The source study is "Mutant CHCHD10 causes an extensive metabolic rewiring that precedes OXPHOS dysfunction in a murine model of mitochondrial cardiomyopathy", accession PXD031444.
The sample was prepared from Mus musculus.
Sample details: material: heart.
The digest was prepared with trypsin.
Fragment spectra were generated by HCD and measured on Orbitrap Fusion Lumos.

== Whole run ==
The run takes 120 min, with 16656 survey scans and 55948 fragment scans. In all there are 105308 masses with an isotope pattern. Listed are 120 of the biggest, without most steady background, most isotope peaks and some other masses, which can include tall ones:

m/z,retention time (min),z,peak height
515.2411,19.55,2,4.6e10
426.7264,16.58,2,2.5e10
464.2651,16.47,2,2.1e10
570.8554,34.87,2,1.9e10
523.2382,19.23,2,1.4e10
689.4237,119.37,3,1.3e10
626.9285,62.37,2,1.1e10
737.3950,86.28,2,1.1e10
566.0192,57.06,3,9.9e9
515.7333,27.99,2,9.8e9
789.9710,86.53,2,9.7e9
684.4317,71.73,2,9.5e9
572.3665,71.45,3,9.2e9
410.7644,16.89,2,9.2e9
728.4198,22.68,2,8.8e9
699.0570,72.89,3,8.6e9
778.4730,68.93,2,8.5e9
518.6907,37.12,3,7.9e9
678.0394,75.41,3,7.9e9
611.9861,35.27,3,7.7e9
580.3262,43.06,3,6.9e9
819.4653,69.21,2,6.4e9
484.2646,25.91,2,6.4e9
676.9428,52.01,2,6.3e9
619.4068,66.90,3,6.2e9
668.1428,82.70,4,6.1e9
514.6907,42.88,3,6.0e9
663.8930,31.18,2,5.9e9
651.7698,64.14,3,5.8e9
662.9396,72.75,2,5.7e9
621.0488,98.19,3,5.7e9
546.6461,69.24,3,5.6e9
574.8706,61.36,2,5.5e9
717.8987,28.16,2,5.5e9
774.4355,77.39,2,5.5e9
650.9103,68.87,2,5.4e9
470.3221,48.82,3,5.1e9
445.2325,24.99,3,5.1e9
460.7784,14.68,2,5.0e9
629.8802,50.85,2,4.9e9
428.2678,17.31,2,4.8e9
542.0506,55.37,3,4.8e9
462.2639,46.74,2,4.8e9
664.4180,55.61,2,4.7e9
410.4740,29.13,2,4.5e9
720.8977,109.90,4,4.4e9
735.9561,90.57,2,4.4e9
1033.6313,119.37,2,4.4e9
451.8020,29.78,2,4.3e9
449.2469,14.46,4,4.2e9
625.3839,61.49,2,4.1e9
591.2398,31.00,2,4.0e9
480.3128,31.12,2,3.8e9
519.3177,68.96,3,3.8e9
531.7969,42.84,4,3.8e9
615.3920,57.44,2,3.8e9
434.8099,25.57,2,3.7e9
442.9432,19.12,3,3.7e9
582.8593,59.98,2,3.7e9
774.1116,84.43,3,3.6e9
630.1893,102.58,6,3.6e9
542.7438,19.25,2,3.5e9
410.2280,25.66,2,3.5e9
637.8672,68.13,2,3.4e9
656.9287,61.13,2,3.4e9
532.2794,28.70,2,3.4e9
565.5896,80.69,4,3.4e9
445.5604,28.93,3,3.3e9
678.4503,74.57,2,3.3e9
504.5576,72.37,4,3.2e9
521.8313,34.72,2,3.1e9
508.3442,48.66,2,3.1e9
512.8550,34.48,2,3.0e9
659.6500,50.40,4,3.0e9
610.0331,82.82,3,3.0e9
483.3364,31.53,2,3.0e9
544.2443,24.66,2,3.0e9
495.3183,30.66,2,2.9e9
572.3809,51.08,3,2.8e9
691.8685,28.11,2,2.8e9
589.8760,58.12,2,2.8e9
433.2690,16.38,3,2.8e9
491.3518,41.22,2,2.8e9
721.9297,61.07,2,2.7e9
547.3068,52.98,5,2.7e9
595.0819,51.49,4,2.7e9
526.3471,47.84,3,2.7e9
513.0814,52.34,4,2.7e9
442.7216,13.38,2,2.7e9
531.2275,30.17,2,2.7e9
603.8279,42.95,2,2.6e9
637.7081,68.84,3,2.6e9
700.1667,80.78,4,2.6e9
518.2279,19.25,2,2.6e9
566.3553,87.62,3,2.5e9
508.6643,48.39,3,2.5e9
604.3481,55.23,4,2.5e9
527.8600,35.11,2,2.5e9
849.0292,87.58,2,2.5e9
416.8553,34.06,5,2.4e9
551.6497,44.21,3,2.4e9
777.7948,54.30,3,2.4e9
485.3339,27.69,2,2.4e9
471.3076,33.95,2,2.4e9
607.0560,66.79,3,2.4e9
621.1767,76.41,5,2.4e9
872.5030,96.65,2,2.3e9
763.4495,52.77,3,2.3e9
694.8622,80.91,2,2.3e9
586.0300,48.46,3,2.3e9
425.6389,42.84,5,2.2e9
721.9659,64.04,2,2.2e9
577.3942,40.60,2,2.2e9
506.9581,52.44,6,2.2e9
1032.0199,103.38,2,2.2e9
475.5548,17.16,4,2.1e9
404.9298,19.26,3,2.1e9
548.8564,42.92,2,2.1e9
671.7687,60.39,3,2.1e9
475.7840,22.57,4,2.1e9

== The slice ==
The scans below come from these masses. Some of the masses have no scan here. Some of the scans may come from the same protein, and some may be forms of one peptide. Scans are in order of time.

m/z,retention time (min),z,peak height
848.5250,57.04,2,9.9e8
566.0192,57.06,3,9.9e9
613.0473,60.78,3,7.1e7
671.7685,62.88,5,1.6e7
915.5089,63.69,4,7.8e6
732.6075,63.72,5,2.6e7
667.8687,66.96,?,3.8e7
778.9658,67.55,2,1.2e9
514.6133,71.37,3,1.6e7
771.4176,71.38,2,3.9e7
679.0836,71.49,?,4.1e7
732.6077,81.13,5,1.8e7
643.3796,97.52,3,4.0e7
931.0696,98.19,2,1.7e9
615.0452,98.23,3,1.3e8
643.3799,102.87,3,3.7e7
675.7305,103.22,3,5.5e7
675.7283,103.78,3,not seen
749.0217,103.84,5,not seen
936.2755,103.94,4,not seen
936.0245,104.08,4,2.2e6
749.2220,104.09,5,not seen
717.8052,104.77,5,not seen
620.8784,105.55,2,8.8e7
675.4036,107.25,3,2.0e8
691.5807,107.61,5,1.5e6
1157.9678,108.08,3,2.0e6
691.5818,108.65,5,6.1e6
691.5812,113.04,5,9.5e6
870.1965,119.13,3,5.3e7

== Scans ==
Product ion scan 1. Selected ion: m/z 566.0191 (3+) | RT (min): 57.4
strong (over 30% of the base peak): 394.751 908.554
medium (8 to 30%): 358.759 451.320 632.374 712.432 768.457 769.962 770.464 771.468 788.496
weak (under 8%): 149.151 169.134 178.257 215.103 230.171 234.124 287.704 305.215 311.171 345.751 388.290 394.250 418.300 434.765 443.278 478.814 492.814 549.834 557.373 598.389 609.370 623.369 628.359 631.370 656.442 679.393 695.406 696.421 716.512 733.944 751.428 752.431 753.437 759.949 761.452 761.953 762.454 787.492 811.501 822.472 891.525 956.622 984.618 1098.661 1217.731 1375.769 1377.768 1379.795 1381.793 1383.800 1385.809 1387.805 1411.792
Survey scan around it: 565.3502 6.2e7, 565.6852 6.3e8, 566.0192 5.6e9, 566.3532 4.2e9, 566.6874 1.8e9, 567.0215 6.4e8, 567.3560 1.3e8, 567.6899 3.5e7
Ranked matches: {"(tmtpro)-LRVDPVNFK(tmtpro)": "secure"}
Fragment assignments: int(VD) (215.103); b2++ (287.704); intact tag (305.215); int(PVN) (311.171); b4++ (394.751); b1 (418.300); b5-NH3++ (434.765); b5++ (443.278); y1 (451.320); b6++ (492.814); b7++ (549.834); b2-NH3 (557.373); y2 (598.389); b8++ (623.369); y8-NH3++ (631.370); b3-NH3 (656.442); y3-NH3 (695.406); y3 (712.432); b4-NH3 (771.468); b4 (788.496); y4 (811.501); y5-NH3 (891.525); y5 (908.554); a6 (956.622); b6 (984.618); b7 (1098.661)

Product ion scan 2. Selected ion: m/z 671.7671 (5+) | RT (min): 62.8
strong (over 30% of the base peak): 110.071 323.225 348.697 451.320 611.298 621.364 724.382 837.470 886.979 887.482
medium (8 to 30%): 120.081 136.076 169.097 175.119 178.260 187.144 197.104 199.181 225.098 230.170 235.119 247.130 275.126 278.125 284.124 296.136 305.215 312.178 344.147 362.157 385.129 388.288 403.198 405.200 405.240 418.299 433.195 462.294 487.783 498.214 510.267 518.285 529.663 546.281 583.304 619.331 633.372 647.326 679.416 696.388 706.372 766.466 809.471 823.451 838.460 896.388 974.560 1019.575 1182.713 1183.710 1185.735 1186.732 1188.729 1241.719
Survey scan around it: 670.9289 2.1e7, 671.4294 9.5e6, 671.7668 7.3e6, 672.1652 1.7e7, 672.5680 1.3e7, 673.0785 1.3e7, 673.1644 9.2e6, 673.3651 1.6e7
Ranked matches: {"LLSHC(cam)LLVTLASHHPADFTPAVHASLDK(tmtpro)": "probable"}
Fragment assignments: immonium H (110.071); immonium F (120.081); a2 (199.181); int(ASH-H2O) (278.125); int(PAD) (284.124); int(ASH) (296.136); intact tag (305.215); int(SHH-H2O) (344.147); int(SHH) (362.157); int(SHC(cam)) (385.129); int(ASHH) (433.195); y1 (451.320); y6++ (487.783); int(LSHC(cam)) (498.214); a5 (583.304); b5 (611.298); y9++ (621.364); a6 (696.388); b6-H2O (706.372); b6 (724.382); y4 (766.466); a7 (809.471); b7 (837.470); y13++ (838.460); y14++ (886.979); y14++ isotope (887.482); y6 (974.560); b9-H2O (1019.575); y9 (1241.719)

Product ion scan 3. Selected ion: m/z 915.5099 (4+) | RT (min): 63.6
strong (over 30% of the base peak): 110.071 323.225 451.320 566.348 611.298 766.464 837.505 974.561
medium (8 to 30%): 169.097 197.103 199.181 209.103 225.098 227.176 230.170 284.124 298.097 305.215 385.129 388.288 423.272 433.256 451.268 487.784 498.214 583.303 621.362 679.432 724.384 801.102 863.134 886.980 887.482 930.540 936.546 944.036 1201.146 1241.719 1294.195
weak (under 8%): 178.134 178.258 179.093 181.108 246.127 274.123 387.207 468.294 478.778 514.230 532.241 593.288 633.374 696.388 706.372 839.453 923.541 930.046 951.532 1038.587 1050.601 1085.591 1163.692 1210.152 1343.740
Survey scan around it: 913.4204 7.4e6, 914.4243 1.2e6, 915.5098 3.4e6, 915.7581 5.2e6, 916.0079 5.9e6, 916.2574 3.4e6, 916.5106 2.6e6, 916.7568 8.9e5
Against scan 2, the neutral mass is about 304.21 Da heavier. Recurring here: that scan's y1, y4, y6, y6++, y9, y9++ and y14++.
Ranked matches: {"(tmtpro)-LLSHC(cam)LLVTLASHHPADFTPAVHASLDK(tmtpro)": "probable"}
Fragment assignments: immonium H (110.071); int(PA) (169.097); int(HA-CO) (181.108); int(SH-CO) (197.103); int(LL-CO) (199.181); int(HA) (209.103); int(SH) (225.098); int(LL) (227.176); int(C(cam)L-CO) (246.127); int(C(cam)L) (274.123); int(PAD) (284.124); int(HC(cam)) (298.097); intact tag (305.215); int(SHC(cam)) (385.129); int(C(cam)LL) (387.207); y1 (451.320); y6-H2O++ (478.778); y6++ (487.784); int(LSHC(cam)) (498.214); int(PADFT) (532.241); y2 (566.348); y9++ (621.362); y3 (679.432); y4 (766.464); y5 (837.505); y14++ (886.980); y14++ isotope (887.482); b14++ (944.036); y6 (974.561); b17++ (1085.591); y9 (1241.719)

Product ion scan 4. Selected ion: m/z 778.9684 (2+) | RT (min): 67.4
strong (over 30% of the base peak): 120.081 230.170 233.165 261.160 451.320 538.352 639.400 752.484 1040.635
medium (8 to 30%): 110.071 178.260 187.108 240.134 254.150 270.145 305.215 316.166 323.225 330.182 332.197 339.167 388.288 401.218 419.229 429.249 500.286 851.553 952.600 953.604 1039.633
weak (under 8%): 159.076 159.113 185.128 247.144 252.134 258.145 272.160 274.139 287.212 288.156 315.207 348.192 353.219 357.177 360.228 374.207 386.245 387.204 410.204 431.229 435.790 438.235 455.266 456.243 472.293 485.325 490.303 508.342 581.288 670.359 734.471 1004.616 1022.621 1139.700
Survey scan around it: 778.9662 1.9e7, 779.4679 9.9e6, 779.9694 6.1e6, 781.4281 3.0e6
Ranked matches: {"FLASVSTVLTSK(tmtpro)": "uncertain", "FIASVSTVLTSK(tmtpro)": "uncertain"}
Fragment assignments (first sequence): immonium F (120.081); int(AS) (159.076); int(SV-CO) (159.113); int(LA) (185.128); int(SV) (187.108); a2 (233.165); int(ASV-H2O) (240.134); int(LAS-H2O) (254.150); int(ASV) (258.145); b2 (261.160); int(VST-H2O) (270.145); int(LAS) (272.160); int(SVS) (274.139); int(VST) (288.156); intact tag (305.215); b3 (332.197); b4-H2O (401.218); b4 (419.229); y1 (451.320); b5-H2O (500.286); y2 (538.352); y3 (639.400); y4-H2O (734.471); y4 (752.484); y5 (851.553); y6 (952.600); y7 (1039.633)

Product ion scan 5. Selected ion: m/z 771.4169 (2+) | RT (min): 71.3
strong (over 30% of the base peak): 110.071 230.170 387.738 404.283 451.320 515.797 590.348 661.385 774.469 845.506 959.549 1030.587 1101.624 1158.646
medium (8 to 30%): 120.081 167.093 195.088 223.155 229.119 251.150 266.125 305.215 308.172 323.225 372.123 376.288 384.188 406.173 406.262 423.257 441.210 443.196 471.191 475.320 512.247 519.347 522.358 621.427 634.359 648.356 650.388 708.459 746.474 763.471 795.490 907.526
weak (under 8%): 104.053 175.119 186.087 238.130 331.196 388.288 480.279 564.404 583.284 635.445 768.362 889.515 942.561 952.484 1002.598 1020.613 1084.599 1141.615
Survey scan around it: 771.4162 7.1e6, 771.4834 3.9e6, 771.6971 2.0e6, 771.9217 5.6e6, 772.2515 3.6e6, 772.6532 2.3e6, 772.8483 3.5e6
Ranked matches: {"(tmtpro)-VADALANAAGHLD": "secure"}
Fragment assignments: immonium H (110.071); int(GH-CO) (167.093); int(AN) (186.087); int(GH) (195.088); int(HL-CO) (223.155); y2-H2O (229.119); int(HL) (251.150); int(AGH) (266.125); intact tag (305.215); int(GHL) (308.172); a1 (376.288); y3 (384.188); b1 (404.283); y4 (441.210); b2 (475.320); y5 (512.247); y6 (583.284); b3 (590.348); b11++ (648.356); b4 (661.385); a5 (746.474); y8 (768.362); b5 (774.469); b6 (845.506); y10 (952.484); b7 (959.549); a8 (1002.598); b8 (1030.587); b9-NH3 (1084.599); b9 (1101.624); b10-NH3 (1141.615); b10 (1158.646)

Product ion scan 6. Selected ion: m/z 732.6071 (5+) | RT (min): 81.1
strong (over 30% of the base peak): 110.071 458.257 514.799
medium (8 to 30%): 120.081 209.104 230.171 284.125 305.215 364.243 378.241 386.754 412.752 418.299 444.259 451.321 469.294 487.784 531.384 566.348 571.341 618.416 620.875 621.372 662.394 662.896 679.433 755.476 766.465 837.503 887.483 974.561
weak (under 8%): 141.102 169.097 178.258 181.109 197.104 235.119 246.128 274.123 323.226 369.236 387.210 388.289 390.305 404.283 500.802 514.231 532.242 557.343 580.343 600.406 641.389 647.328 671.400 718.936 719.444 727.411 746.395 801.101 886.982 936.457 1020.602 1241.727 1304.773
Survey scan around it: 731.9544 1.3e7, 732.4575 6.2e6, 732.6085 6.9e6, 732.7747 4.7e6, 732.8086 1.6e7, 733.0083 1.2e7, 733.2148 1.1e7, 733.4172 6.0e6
Same neutral mass as scan 3, at another charge, but 17 min later. Recurring here: scan 3's y2, y3, y4, y5, y6, y6++, y9 and y14++.
Ranked matches: {"(tmtpro)-LLSHC(cam)LLVTLASHHPADFTPAVHASLDK(tmtpro)": "secure"}
Fragment assignments: immonium H (110.071); immonium F (120.081); int(PA-CO) (141.102); int(PA) (169.097); int(HA-CO) (181.109); int(HA) (209.104); int(HP) (235.119); int(C(cam)L-CO) (246.128); int(C(cam)L) (274.123); int(PAD) (284.125); intact tag (305.215); b4-H2O++ (369.236); b4++ (378.241); int(C(cam)LL) (387.210); a1 (390.305); b1 (418.299); y1 (451.321); b5++ (458.257); y6++ (487.784); b6++ (514.799); b2 (531.384); int(PADFT) (532.242); y2 (566.348); b7++ (571.341); b3-H2O (600.406); b3 (618.416); b8++ (620.875); b8++ isotope (621.372); b9++ (671.400); y3 (679.433); b10-H2O++ (718.936); b10-H2O++ isotope (719.444); b4 (755.476); y4 (766.465); y5 (837.503); y14++ (886.982); y14++ isotope (887.483); y6 (974.561); y9 (1241.727)

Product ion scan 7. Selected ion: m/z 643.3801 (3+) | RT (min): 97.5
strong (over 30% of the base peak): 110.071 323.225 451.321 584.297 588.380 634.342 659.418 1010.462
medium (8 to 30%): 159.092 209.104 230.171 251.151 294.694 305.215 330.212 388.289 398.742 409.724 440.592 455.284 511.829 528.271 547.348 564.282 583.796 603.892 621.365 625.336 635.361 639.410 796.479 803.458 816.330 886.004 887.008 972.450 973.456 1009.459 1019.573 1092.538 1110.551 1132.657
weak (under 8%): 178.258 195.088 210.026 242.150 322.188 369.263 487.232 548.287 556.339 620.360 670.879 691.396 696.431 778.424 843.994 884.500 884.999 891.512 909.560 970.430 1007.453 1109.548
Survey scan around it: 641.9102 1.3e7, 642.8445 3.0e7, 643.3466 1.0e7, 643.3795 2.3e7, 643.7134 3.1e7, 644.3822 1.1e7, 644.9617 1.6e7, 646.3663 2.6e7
Ranked matches: {"(tmtpro)-GALSALSDLHAHK(tmtpro)": "favoured"}
Fragment assignments: immonium H (110.071); y2++ (294.694); intact tag (305.215); int(LHA) (322.188); y3++ (330.212); y4++ (398.742); y1 (451.321); y5++ (455.284); y2 (588.380); b10++ (635.361); y3 (659.418); b11++ (670.879); y4 (796.479); y5 (909.560); b8 (1019.573); b9 (1132.657)

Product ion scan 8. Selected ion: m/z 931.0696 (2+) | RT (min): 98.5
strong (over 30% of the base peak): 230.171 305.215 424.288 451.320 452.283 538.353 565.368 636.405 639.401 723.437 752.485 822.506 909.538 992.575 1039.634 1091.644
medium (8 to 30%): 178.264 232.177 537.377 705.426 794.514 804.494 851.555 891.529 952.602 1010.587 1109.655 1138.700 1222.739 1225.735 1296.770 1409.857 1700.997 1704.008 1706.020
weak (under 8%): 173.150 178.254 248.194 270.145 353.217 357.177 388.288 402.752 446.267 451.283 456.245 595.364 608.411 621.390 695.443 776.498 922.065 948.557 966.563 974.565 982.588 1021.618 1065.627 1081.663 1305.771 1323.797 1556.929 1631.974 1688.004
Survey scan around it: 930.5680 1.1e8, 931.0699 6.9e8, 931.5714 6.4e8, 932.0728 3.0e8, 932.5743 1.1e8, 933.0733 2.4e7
Ranked matches: {"(tmtpro)-FLASVSTVLTSK(tmtpro)": "uncertain", "(tmtpro)-FIASVSTVLTSK(tmtpro)": "uncertain"}
Fragment assignments (first sequence): intact tag (305.215); a1 (424.288); y1 (451.320); b1 (452.283); a2 (537.377); y2 (538.353); b2 (565.368); a3 (608.411); y3-H2O (621.390); b3 (636.405); y3 (639.401); a4 (695.443); y11++ (705.426); b4 (723.437); y4 (752.485); a5 (794.514); b5-H2O (804.494); b5 (822.506); y5 (851.555); b6-H2O (891.529); b6 (909.538); parent-H2O++ (922.065); y6 (952.602); a7 (982.588); b7-H2O (992.575); b7 (1010.587); y7-H2O (1021.618); y7 (1039.634); a8 (1081.663); b8-H2O (1091.644); b8 (1109.655); y8 (1138.700); b9 (1222.739); y9 (1225.735); y10 (1296.770); b10-H2O (1305.771); b10 (1323.797); y11 (1409.857)

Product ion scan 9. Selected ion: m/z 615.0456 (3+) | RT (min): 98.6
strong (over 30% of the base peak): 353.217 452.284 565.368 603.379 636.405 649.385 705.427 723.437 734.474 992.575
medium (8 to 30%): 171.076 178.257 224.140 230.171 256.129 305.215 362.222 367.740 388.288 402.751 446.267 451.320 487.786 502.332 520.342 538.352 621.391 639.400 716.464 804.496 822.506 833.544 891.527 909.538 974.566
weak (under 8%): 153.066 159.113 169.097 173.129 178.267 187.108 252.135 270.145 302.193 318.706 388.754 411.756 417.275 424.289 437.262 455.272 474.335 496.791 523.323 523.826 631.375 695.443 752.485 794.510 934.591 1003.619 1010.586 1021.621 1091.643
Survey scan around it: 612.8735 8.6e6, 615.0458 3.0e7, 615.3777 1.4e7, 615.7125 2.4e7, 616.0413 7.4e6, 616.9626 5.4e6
Ranked matches: {"(tmtpro)-FLASVSTVLT(-h2o)SK(tmtpro)": "outside chance", "(tmtpro)-FLASVST(-h2o)VLTSK(tmtpro)": "outside chance", "(tmtpro)-FIASVST(-h2o)VLTSK(tmtpro)": "outside chance", "(tmtpro)-FLASVSTVLTS(-h2o)K(tmtpro)": "outside chance"}
Fragment assignments (first sequence): int(T(-h2o)S-H2O) (153.066); int(SV-CO) (159.113); int(SV-H2O) (169.097); int(T(-h2o)S) (171.076); int(SV) (187.108); y3-H2O++ (302.193); intact tag (305.215); y4++ (367.740); y5++ (417.275); a1 (424.289); y1 (451.320); b1 (452.284); y2-H2O (520.342); y2 (538.352); b2 (565.368); y3-H2O (603.379); y3 (621.391); y10-NH3++ (631.375); b3 (636.405); a4 (695.443); b4-H2O (705.427); y4-H2O (716.464); b4 (723.437); y4 (734.474); a5 (794.510); b5-H2O (804.496); b5 (822.506); y5 (833.544); b6-H2O (891.527); b6 (909.538); y6 (934.591); b7-H2O (992.575); y7-H2O (1003.619); b7 (1010.586); y7 (1021.621); b8-H2O (1091.643)

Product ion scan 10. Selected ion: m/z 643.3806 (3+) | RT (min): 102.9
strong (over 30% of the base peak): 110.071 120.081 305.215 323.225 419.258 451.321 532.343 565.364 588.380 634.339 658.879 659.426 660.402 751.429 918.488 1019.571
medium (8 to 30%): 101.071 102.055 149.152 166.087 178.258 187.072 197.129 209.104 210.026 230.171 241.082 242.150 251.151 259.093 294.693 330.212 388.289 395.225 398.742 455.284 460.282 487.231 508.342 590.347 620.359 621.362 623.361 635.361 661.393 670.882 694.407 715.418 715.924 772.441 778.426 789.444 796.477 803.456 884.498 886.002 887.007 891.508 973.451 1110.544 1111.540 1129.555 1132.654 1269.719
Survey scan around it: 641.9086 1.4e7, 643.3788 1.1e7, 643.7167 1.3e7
Ranked matches: {"(tmtpro)-GALSALSDLHAHK(tmtpro)": "uncertain"}
Fragment assignments: immonium H (110.071); y2++ (294.693); intact tag (305.215); y3++ (330.212); y4++ (398.742); y1 (451.321); y5++ (455.284); y2 (588.380); b10++ (635.361); b11++ (670.882); y4 (796.477); b8 (1019.571); b9 (1132.654); b10 (1269.719)

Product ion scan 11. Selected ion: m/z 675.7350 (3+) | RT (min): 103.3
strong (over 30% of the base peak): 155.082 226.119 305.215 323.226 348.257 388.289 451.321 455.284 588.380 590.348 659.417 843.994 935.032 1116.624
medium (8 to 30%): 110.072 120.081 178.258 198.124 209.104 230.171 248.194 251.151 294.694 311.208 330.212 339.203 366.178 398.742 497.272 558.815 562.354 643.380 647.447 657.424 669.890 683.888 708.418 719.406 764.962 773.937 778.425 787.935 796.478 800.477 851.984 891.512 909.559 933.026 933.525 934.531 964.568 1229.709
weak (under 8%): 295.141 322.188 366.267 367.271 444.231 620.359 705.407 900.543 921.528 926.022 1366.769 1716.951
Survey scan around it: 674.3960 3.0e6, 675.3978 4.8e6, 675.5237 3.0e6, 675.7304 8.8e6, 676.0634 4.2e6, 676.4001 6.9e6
Ranked matches: {"(tmtpro)-PGALSALSDLHAHK(tmtpro)": "uncertain"}
Fragment assignments: immonium H (110.072); y2++ (294.694); intact tag (305.215); int(LHA) (322.188); y3++ (330.212); int(DLH) (366.178); y4++ (398.742); y1 (451.321); y5++ (455.284); y2 (588.380); y3 (659.417); b11++ (683.888); b12++ (719.406); b13++ (787.935); y4 (796.478); y5 (909.559); b9 (1116.624); b10 (1229.709); b11 (1366.769)

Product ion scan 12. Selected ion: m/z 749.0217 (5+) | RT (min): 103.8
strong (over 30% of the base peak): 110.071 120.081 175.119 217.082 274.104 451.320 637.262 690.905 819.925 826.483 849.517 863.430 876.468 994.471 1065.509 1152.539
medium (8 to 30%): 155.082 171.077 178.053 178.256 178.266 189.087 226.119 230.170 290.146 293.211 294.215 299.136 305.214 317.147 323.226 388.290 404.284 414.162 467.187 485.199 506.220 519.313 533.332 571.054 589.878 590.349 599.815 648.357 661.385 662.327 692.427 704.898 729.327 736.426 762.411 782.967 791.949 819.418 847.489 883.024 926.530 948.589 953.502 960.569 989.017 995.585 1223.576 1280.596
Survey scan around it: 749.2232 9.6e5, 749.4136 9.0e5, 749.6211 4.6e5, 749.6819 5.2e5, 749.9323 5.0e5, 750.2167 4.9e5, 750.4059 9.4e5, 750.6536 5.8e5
Compared with scan 5, this peptide measures about 2199.25 Da heavier. Shared peaks include that scan's b1, b3, b4 and b11++.
Ranked matches: {"(tmtpro)-VADALANAAGHLDDLPGALSALSDLHAHK(tmtpro)LR": "secure"}
Fragment assignments: immonium H (110.071); y1 (175.119); int(PGA) (226.119); intact tag (305.214); b1 (404.284); y6++ (533.332); y7++ (589.878); b3 (590.349); b11++ (648.357); b4 (661.385); y9++ (690.905); b12++ (704.898); b13++ (762.411); y11++ (782.967); b14++ (819.925); y12++ (826.483); b15++ (876.468); y13++ (883.024); b17++ (953.502); b18++ (989.017); y16++ (995.585)

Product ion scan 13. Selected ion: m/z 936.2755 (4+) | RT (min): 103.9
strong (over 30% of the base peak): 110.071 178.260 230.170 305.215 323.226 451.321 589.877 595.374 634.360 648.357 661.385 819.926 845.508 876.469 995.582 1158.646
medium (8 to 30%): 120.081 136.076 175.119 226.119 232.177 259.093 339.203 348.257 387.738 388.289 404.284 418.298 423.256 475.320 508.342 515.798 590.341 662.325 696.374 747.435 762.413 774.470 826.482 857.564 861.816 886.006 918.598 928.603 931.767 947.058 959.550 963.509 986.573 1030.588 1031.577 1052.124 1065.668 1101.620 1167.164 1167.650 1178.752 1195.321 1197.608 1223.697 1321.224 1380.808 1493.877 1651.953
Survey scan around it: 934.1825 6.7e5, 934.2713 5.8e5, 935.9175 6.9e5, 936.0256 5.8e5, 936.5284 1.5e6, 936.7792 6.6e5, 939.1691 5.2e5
Ranked matches: {"(tmtpro)-VADALANAAGHLDDLPGALSALSDLHAHK(tmtpro)LR isolated at M+1": "secure"}
Fragment assignments: immonium H (110.071); y1 (175.119); int(PGA) (226.119); intact tag (305.215); int(LPGA) (339.203); b1 (404.284); b2 (475.320); y7++ (589.877); b11++ (648.357); b4 (661.385); b13++ (762.413); b5 (774.470); b14++ (819.926); y12++ (826.482); b6 (845.508); y4 (857.564); y21+++ (861.816); b15++ (876.469); y5 (928.603); parent-NH3++++ (931.767); y15++ (947.058); b7 (959.550); y16-H2O++ (986.573); y16++ (995.582); b8 (1030.588); y17++ (1052.124); y6 (1065.668); b9 (1101.620); b10 (1158.646); y7 (1178.752); y20++ (1223.697); y9 (1380.808); y10 (1493.877); y12 (1651.953)

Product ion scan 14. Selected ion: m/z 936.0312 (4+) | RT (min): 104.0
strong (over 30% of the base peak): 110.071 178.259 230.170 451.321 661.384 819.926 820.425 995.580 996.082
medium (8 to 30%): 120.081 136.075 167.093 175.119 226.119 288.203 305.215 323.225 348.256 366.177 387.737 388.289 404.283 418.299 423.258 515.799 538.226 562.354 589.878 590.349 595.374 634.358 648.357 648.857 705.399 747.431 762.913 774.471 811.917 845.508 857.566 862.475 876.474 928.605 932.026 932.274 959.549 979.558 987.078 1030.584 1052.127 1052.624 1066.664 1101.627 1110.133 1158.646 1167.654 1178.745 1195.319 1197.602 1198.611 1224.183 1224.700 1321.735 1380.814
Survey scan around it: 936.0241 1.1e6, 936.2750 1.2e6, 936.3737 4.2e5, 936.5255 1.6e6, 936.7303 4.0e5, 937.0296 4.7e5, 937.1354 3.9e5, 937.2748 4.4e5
The same neutral mass as scan 12, in a different charge state and at about the same time. The peaks in common include that scan's b3, b4, b11++, b14++, b15++, y1, y7++ and y16++.
Ranked matches: {"(tmtpro)-VADALANAAGHLDDLPGALSALSDLHAHK(tmtpro)LR": "probable"}
Fragment assignments: immonium H (110.071); y1 (175.119); int(PGA) (226.119); y2 (288.203); intact tag (305.215); int(HLD) (366.177); b1 (404.283); a3 (562.354); y7++ (589.878); b3 (590.349); b11++ (648.357); b11++ isotope (648.857); b4 (661.384); b5 (774.471); b14++ (819.926); b14++ isotope (820.425); b6 (845.508); y4 (857.566); b15++ (876.474); y5 (928.605); b7 (959.549); y16-NH3++ (987.078); y16++ (995.580); y16++ isotope (996.082); b8 (1030.584); y17++ (1052.127); y17++ isotope (1052.624); b9 (1101.627); b10 (1158.646); y7 (1178.745); y9 (1380.814)

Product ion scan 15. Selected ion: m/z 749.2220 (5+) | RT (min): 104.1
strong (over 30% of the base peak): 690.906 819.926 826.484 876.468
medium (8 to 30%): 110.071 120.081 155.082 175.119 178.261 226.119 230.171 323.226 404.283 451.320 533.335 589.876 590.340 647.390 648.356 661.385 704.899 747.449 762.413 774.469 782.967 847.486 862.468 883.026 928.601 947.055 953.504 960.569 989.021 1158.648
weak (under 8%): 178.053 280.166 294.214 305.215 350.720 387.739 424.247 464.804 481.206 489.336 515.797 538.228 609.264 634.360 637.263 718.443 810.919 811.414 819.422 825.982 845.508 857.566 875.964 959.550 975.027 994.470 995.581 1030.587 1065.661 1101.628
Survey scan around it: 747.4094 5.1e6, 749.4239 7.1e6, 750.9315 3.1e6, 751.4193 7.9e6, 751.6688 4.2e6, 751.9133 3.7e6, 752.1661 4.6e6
Ranked matches: {"(tmtpro)-VADALANAAGHLDDLPGALSALSDLHAHK(tmtpro)LR isolated at M+1": "secure"}
Fragment assignments: immonium H (110.071); int(PG) (155.082); y1 (175.119); int(PGA) (226.119); intact tag (305.215); b1 (404.283); y5++ (464.804); int(HLDD) (481.206); y6++ (533.335); y7++ (589.876); y8++ (647.390); b11++ (648.356); b4 (661.385); y9++ (690.906); b12++ (704.899); y10++ (747.449); b13++ (762.413); b5 (774.469); y11++ (782.967); b14-H2O++ (810.919); b14-NH3++ (811.414); b14++ (819.926); y12++ (826.484); b6 (845.508); y4 (857.566); b15++ (876.468); y13++ (883.026); y5 (928.601); y15++ (947.055); b17++ (953.504); b7 (959.550); b18++ (989.021); y16++ (995.581); b8 (1030.587); y6 (1065.661); b9 (1101.628); b10 (1158.648)

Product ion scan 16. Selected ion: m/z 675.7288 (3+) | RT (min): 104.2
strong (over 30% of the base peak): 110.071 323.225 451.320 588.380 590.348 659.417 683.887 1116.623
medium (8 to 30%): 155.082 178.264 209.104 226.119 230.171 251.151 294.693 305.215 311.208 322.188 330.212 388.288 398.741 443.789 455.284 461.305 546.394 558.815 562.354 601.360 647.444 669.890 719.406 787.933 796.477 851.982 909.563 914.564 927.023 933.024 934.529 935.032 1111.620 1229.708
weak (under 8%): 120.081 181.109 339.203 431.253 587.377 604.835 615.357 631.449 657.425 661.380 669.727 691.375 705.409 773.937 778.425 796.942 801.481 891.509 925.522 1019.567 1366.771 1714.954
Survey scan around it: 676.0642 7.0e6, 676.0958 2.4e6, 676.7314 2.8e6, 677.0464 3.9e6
Ranked matches: {"(tmtpro)-PGALSALSDLHAHK(tmtpro)": "secure"}
Fragment assignments: immonium H (110.071); int(HA-CO) (181.109); int(HA) (209.104); int(LH) (251.151); y2++ (294.693); intact tag (305.215); int(LHA) (322.188); y3++ (330.212); y4++ (398.741); y1 (451.320); y5++ (455.284); y2 (588.380); y3 (659.417); parent-H2O+++ (669.727); b11++ (683.887); b12++ (719.406); b13++ (787.933); y4 (796.477); b6 (801.481); y5 (909.563); b7 (914.564); y7 (1111.620); b9 (1116.623); b10 (1229.708); b11 (1366.771)

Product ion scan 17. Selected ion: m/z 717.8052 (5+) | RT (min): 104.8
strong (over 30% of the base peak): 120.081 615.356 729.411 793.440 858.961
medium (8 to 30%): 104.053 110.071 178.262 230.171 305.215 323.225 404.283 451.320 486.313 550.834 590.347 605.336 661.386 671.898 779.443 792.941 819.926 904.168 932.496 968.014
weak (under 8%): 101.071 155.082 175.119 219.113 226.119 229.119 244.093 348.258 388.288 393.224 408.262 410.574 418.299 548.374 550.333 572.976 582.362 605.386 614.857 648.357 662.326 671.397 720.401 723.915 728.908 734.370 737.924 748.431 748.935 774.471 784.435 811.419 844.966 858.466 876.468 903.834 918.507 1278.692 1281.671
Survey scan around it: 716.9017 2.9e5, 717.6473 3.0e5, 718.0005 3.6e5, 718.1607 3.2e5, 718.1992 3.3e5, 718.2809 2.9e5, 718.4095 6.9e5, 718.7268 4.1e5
Compared with scan 12, this peptide measures about 156.08 Da lighter. Recurring here: scan 12's b1, b3, b4, b11++, b14++ and b15++. Shifted by that mass, divided by the ion's charge: that scan's y12++ to 748.431 (y11++ here).
Ranked matches: {"(tmtpro)-VADALANAAGHLDDLPGALSALSDLHAHK(tmtpro)L": "favoured"}
Fragment assignments: immonium H (110.071); intact tag (305.215); b1 (404.283); b3 (590.347); b11++ (648.357); b4 (661.386); y11++ (748.431); y11++ isotope (748.935); b5 (774.471); b14-NH3++ (811.419); b14++ (819.926); b15++ (876.468)

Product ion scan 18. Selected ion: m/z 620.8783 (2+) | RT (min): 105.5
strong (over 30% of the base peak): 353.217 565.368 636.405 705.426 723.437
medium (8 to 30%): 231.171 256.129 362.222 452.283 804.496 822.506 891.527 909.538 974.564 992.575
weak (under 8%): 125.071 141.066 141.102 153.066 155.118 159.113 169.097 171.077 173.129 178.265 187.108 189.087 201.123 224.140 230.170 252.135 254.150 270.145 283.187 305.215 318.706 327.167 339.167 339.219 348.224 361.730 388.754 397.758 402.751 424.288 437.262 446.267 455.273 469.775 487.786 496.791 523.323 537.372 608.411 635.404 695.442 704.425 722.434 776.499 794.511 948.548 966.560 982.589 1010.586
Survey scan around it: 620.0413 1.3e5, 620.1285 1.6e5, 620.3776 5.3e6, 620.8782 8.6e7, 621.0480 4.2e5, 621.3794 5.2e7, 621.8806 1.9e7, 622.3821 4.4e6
Ranked matches: {"(tmtpro)-FLASVSTVL": "uncertain", "(tmtpro)-FIASVSTVL": "uncertain"}
Fragment assignments (first sequence): int(SV-CO) (159.113); int(SV-H2O) (169.097); int(ST-H2O) (171.077); int(TV-CO) (173.129); int(SV) (187.108); int(ST) (189.087); int(TV) (201.123); y2 (231.171); intact tag (305.215); a1 (424.288); b1 (452.283); a2 (537.372); b2 (565.368); a3 (608.411); b3 (636.405); a4 (695.442); b4-H2O (705.426); b4 (723.437); a5 (794.511); b5-H2O (804.496); b5 (822.506); b6-H2O (891.527); b6 (909.538); a7 (982.589); b7-H2O (992.575); b7 (1010.586)

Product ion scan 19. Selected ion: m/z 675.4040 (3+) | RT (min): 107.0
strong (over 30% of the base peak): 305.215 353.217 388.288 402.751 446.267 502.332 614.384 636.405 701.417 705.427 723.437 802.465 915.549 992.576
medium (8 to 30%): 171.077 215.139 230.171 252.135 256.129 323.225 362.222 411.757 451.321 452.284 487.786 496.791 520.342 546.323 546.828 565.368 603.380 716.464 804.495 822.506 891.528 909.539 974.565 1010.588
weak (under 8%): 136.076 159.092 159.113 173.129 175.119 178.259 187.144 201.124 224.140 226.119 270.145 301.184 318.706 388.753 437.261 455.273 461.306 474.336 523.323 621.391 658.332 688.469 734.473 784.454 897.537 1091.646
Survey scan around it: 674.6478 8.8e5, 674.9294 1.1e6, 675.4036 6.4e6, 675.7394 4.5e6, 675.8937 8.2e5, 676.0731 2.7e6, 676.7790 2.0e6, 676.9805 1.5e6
Ranked matches: {"(tmtpro)-FLASVSTVLTSK(tmtpro)Y": "uncertain", "(tmtpro)-FIASVSTVLTSK(tmtpro)Y": "uncertain"}
Fragment assignments (first sequence): immonium Y (136.076); int(TV-CO) (173.129); int(LT-CO) (187.144); int(TV) (201.124); int(LT) (215.139); intact tag (305.215); b1 (452.284); int(SK(tmtpro)-H2O) (502.332); int(SK(tmtpro)) (520.342); b2 (565.368); int(TSK(tmtpro)-H2O) (603.380); y2 (614.384); int(TSK(tmtpro)) (621.391); b3 (636.405); y3 (701.417); b4-H2O (705.427); b4 (723.437); int(LTSK(tmtpro)) (734.473); y4-H2O (784.454); y4 (802.465); b5-H2O (804.495); b5 (822.506); b6-H2O (891.528); y5-H2O (897.537); b6 (909.539); y5 (915.549); b7-H2O (992.576); b7 (1010.588); b8-H2O (1091.646)

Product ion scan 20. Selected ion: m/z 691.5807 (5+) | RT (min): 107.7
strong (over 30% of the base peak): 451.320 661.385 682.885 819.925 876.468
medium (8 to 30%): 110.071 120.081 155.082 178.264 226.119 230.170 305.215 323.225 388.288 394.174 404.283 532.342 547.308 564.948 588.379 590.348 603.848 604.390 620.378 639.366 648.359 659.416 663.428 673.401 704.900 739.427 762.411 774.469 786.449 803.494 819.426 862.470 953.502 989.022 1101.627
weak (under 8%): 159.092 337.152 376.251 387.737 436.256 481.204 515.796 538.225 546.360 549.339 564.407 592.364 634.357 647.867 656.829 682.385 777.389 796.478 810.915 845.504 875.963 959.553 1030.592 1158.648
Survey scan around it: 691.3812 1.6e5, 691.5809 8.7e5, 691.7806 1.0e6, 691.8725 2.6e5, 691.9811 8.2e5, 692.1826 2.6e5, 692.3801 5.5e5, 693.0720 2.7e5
Against scan 12, this peptide measures about 287.20 Da lighter. Recurring here: that scan's b4, b11++, b12++, b13++, b14++, b15++, b17++ and b18++. Moved by the same mass, divided by the ion's charge: scan 12's y9++ to 547.308 (y7++ here), y11++ to 639.366 (y9++ here), y12++ to 682.885 (y10++ here), y13++ to 739.427 (y11++ here).
Ranked matches: {"(tmtpro)-VADALANAAGHLDDLPGALSALSD(-h2o)LHAHK(tmtpro)": "uncertain", "(tmtpro)-VADALANAAGHLDDLPGALSALS(-h2o)DLHAHK(tmtpro)": "outside chance"}
Fragment assignments (first sequence): immonium H (110.071); int(PG) (155.082); int(PGA) (226.119); intact tag (305.215); b1 (404.283); y1 (451.320); int(HLDD) (481.204); y7++ (547.308); y2 (588.379); b3 (590.348); y8++ (603.848); y9++ (639.366); b11++ (648.359); y3 (659.416); b4 (661.385); y10++ (682.885); b12++ (704.900); y11++ (739.427); b13++ (762.411); b5 (774.469); y4 (796.478); b14-H2O++ (810.915); b14++ (819.925); b6 (845.504); b15++ (876.468); b17++ (953.502); b7 (959.553); b18++ (989.022); b8 (1030.592); b9 (1101.627); b10 (1158.648)

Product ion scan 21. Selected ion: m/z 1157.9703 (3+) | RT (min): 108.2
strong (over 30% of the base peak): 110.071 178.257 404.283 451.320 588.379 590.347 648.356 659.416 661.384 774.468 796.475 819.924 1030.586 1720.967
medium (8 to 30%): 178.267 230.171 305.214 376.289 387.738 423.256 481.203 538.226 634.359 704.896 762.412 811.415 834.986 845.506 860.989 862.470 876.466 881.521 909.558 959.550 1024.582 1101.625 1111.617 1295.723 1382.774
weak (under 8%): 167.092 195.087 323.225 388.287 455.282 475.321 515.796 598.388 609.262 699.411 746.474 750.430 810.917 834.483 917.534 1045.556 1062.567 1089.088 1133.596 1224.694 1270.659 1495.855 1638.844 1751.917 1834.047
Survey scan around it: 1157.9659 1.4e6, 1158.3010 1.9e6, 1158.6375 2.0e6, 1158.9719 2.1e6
Relative to scan 12, the neutral mass is about 269.18 Da lighter. The peaks in common include scan 12's b1, b3, b4, b11++, b12++, b13++, b14++ and b15++. Moved by the same mass, divided by the ion's charge: that scan's y7++ to 455.282 (y5++ here), y16++ to 860.989 (y14++ here).
Ranked matches: {"(tmtpro)-VADALANAAGHLDDLPGALSALSDLHAHK(tmtpro)": "secure"}
Fragment assignments: immonium H (110.071); int(GH-CO) (167.092); int(GH) (195.087); intact tag (305.214); a1 (376.289); b1 (404.283); y1 (451.320); y5++ (455.282); b2 (475.321); int(HLDD) (481.203); y2 (588.379); b3 (590.347); b11++ (648.356); y3 (659.416); b4 (661.384); b12++ (704.896); a5 (746.474); b13++ (762.412); b5 (774.468); y4 (796.475); b14-H2O++ (810.917); b14-NH3++ (811.415); b14++ (819.924); b6 (845.506); y14++ (860.989); b15++ (876.466); y5 (909.558); y15++ (917.534); b7 (959.550); y6 (1024.582); b8 (1030.586); b19++ (1045.556); b20++ (1089.088); b9 (1101.625); y7 (1111.617); y8 (1224.694); y10 (1382.774); y11 (1495.855); b14 (1638.844); y14 (1720.967); b15 (1751.917); y15 (1834.047)

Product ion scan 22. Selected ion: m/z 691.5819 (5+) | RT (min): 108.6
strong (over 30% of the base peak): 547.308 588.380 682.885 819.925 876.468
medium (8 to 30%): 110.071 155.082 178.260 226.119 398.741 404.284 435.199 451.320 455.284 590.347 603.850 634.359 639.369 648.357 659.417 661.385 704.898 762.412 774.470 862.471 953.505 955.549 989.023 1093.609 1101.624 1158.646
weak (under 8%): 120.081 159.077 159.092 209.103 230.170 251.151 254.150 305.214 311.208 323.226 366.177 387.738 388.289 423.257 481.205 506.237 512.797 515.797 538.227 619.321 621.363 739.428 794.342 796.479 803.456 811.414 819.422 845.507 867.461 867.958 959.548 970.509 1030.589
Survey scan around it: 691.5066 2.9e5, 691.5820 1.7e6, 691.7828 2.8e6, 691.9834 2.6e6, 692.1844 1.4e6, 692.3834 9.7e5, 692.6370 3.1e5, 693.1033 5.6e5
Relative to scan 21, the neutral mass is about 18.02 Da lighter. The peaks in common include that scan's b13++, b14++, b15++, y1, y2, y3, y4 and y5++. Shifted by that mass: scan 21's y7 to 1093.609.
Ranked matches: {"(tmtpro)-VADALANAAGHLDDLPGALSALS(-h2o)DLHAHK(tmtpro)": "uncertain", "(tmtpro)-VADALANAAGHLDDLPGALSALSD(-h2o)LHAHK(tmtpro)": "outside chance"}
Fragment assignments (first sequence): immonium H (110.071); int(PG) (155.082); int(SA) (159.077); int(HA) (209.103); int(PGA) (226.119); int(HL) (251.151); int(ALS(-h2o)) (254.150); intact tag (305.214); int(HLD) (366.177); y4++ (398.741); b1 (404.284); int(S(-h2o)DLH) (435.199); y1 (451.320); y5++ (455.284); int(HLDD) (481.205); y6++ (512.797); y7++ (547.308); y2 (588.380); b3 (590.347); y8++ (603.850); y9++ (639.369); b11++ (648.357); y3 (659.417); b4 (661.385); y10++ (682.885); b12++ (704.898); y11++ (739.428); b13++ (762.412); b5 (774.470); y4 (796.479); y13++ (803.456); b14-NH3++ (811.414); b14++ (819.925); b6 (845.507); b15-H2O++ (867.461); b15-NH3++ (867.958); b15++ (876.468); b17++ (953.505); b7 (959.548); b18++ (989.023); b8 (1030.589); y7 (1093.609); b9 (1101.624); b10 (1158.646)

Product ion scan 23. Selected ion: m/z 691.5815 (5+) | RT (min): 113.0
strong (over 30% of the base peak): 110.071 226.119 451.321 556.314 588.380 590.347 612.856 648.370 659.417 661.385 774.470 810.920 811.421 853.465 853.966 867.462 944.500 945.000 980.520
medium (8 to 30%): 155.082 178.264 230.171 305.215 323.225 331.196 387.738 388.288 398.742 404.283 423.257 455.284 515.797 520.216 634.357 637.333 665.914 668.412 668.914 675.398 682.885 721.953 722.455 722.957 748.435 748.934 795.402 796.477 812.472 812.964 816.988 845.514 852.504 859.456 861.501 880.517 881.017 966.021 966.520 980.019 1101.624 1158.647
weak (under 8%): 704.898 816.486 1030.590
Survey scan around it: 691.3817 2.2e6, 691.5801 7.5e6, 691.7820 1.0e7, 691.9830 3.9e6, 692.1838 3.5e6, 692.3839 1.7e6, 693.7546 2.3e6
Ranked matches: {"(tmtpro)-VADALANAAGHLDD(-h2o)LPGALSALSDLHAHK(tmtpro)": "uncertain", "(tmtpro)-VADALANAAGHLD(-h2o)DLPGALSALSDLHAHK(tmtpro)": "uncertain"}
Fragment assignments (first sequence): immonium H (110.071); int(PG) (155.082); int(PGA) (226.119); intact tag (305.215); y4++ (398.742); b1 (404.283); y1 (451.321); y5++ (455.284); y7++ (556.314); y2 (588.380); b3 (590.347); y8++ (612.856); y9++ (648.370); y3 (659.417); b4 (661.385); y10-H2O++ (682.885); b12++ (704.898); y11++ (748.435); y11++ isotope (748.934); b5 (774.470); y4 (796.477); b14++ (810.920); b14++ isotope (811.421); b6 (845.514); b15++ (867.462); b17++ (944.500); b17++ isotope (945.000); b18++ (980.019); b18++ isotope (980.520); b8 (1030.590); b9 (1101.624); b10 (1158.647)

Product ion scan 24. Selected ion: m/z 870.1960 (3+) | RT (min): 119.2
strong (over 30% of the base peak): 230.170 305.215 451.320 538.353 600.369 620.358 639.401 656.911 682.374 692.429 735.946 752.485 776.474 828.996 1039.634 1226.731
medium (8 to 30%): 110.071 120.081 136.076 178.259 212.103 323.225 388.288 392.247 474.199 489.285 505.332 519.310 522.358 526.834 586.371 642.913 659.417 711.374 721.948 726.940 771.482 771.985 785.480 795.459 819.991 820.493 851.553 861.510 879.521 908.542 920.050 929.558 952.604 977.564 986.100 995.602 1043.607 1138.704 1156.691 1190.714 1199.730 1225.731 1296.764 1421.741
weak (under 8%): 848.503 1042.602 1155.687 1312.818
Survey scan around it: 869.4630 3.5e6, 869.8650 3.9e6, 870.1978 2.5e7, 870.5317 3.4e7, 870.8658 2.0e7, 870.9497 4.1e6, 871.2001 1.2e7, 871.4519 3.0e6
Ranked matches: {"(tmtpro)-SLDK(tmtpro)FLASVSTVLTSK(tmtpro)": "uncertain", "(tmtpro)-SLDK(tmtpro)FIASVSTVLTSK(tmtpro)": "uncertain"}
Fragment assignments (first sequence): immonium F (120.081); intact tag (305.215); b1 (392.247); y1 (451.320); b2 (505.332); b4++ (526.834); y2 (538.353); b5++ (600.369); b3 (620.358); y3 (639.401); b6++ (656.911); b7++ (692.429); b8-H2O++ (726.940); b8++ (735.946); y4 (752.485); b9-H2O++ (776.474); b9++ (785.480); b10-H2O++ (819.991); b10-H2O++ isotope (820.493); b10++ (828.996); y5 (851.553); b11++ (879.521); b12-H2O++ (920.050); y6 (952.604); y7 (1039.634); y8 (1138.704); b5 (1199.730); y9 (1225.731); y10 (1296.764); b6 (1312.818)

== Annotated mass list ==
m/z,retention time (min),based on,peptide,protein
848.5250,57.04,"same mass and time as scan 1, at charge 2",(tmtpro)-LRVDPVNFK(tmtpro),Hba-a1 (or a close relative)
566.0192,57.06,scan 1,(tmtpro)-LRVDPVNFK(tmtpro),Hba-a1 (or a close relative)
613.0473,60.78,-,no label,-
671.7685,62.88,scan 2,LLSHC(cam)LLVTLASHHPADFTPAVHASLDK(tmtpro),Hba-a1
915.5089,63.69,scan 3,(tmtpro)-LLSHC(cam)LLVTLASHHPADFTPAVHASLDK(tmtpro),Hba-a1
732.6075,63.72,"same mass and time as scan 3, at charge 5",(tmtpro)-LLSHC(cam)LLVTLASHHPADFTPAVHASLDK(tmtpro),Hba-a1
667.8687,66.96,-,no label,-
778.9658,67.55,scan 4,FLASVSTVLTSK(tmtpro) (I or L uncertain),Hba-a1
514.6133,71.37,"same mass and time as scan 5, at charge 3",(tmtpro)-VADALANAAGHLD,Hba-a1
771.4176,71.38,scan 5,(tmtpro)-VADALANAAGHLD,Hba-a1
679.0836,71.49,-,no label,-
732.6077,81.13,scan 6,(tmtpro)-LLSHC(cam)LLVTLASHHPADFTPAVHASLDK(tmtpro),Hba-a1
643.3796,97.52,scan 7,(tmtpro)-GALSALSDLHAHK(tmtpro) (uncertain),"Hba-a1, if the peptide is right"
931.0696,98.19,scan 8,(tmtpro)-FLASVSTVLTSK(tmtpro) (I or L uncertain),Hba-a1
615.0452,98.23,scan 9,(tmtpro)-FLASVSTVLT(-h2o)SK(tmtpro) (only a guess),"Hba-a1, if the peptide is right"
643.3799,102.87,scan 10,(tmtpro)-GALSALSDLHAHK(tmtpro) (uncertain),"Hba-a1, if the peptide is right"
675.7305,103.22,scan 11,(tmtpro)-PGALSALSDLHAHK(tmtpro) (uncertain),"Hba-a1, if the peptide is right"
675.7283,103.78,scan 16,(tmtpro)-PGALSALSDLHAHK(tmtpro),Hba-a1
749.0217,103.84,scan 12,(tmtpro)-VADALANAAGHLDDLPGALSALSDLHAHK(tmtpro)LR,Hba-a1
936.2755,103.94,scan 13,(tmtpro)-VADALANAAGHLDDLPGALSALSDLHAHK(tmtpro)LR isolated at M+1,Hba-a1
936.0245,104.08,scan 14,(tmtpro)-VADALANAAGHLDDLPGALSALSDLHAHK(tmtpro)LR,Hba-a1
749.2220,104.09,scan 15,(tmtpro)-VADALANAAGHLDDLPGALSALSDLHAHK(tmtpro)LR isolated at M+1,Hba-a1
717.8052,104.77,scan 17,(tmtpro)-VADALANAAGHLDDLPGALSALSDLHAHK(tmtpro)L (uncertain),"Hba-a1, if the peptide is right"
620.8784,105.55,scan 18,(tmtpro)-FLASVSTVL (I or L uncertain),Hba-a1
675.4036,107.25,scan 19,(tmtpro)-FLASVSTVLTSK(tmtpro)Y (I or L uncertain),Hba-a1
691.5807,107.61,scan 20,(tmtpro)-VADALANAAGHLDDLPGALSALSD(-h2o)LHAHK(tmtpro) (site uncertain),Hba-a1
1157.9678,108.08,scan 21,(tmtpro)-VADALANAAGHLDDLPGALSALSDLHAHK(tmtpro),Hba-a1
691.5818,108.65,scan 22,(tmtpro)-VADALANAAGHLDDLPGALSALS(-h2o)DLHAHK(tmtpro) (site uncertain),Hba-a1
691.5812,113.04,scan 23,(tmtpro)-VADALANAAGHLDD(-h2o)LPGALSALSDLHAHK(tmtpro) (site uncertain),Hba-a1
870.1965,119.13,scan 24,(tmtpro)-SLDK(tmtpro)FLASVSTVLTSK(tmtpro) (I or L uncertain),Hba-a1

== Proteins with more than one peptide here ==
- Scans 1, 2, 3, 4, 5, 6, 8, 12, 13, 14, 15, 16, 18, 19, 20, 21, 22, 23 and 24: 10 peptides of Alpha globin 1 (Hba-a1, Q91VB8). These scans cover residues 63-141 of its 142 residues. 1 of the peptides could also come from a close relative. Scans 7, 9, 10, 11 and 17 may belong here too.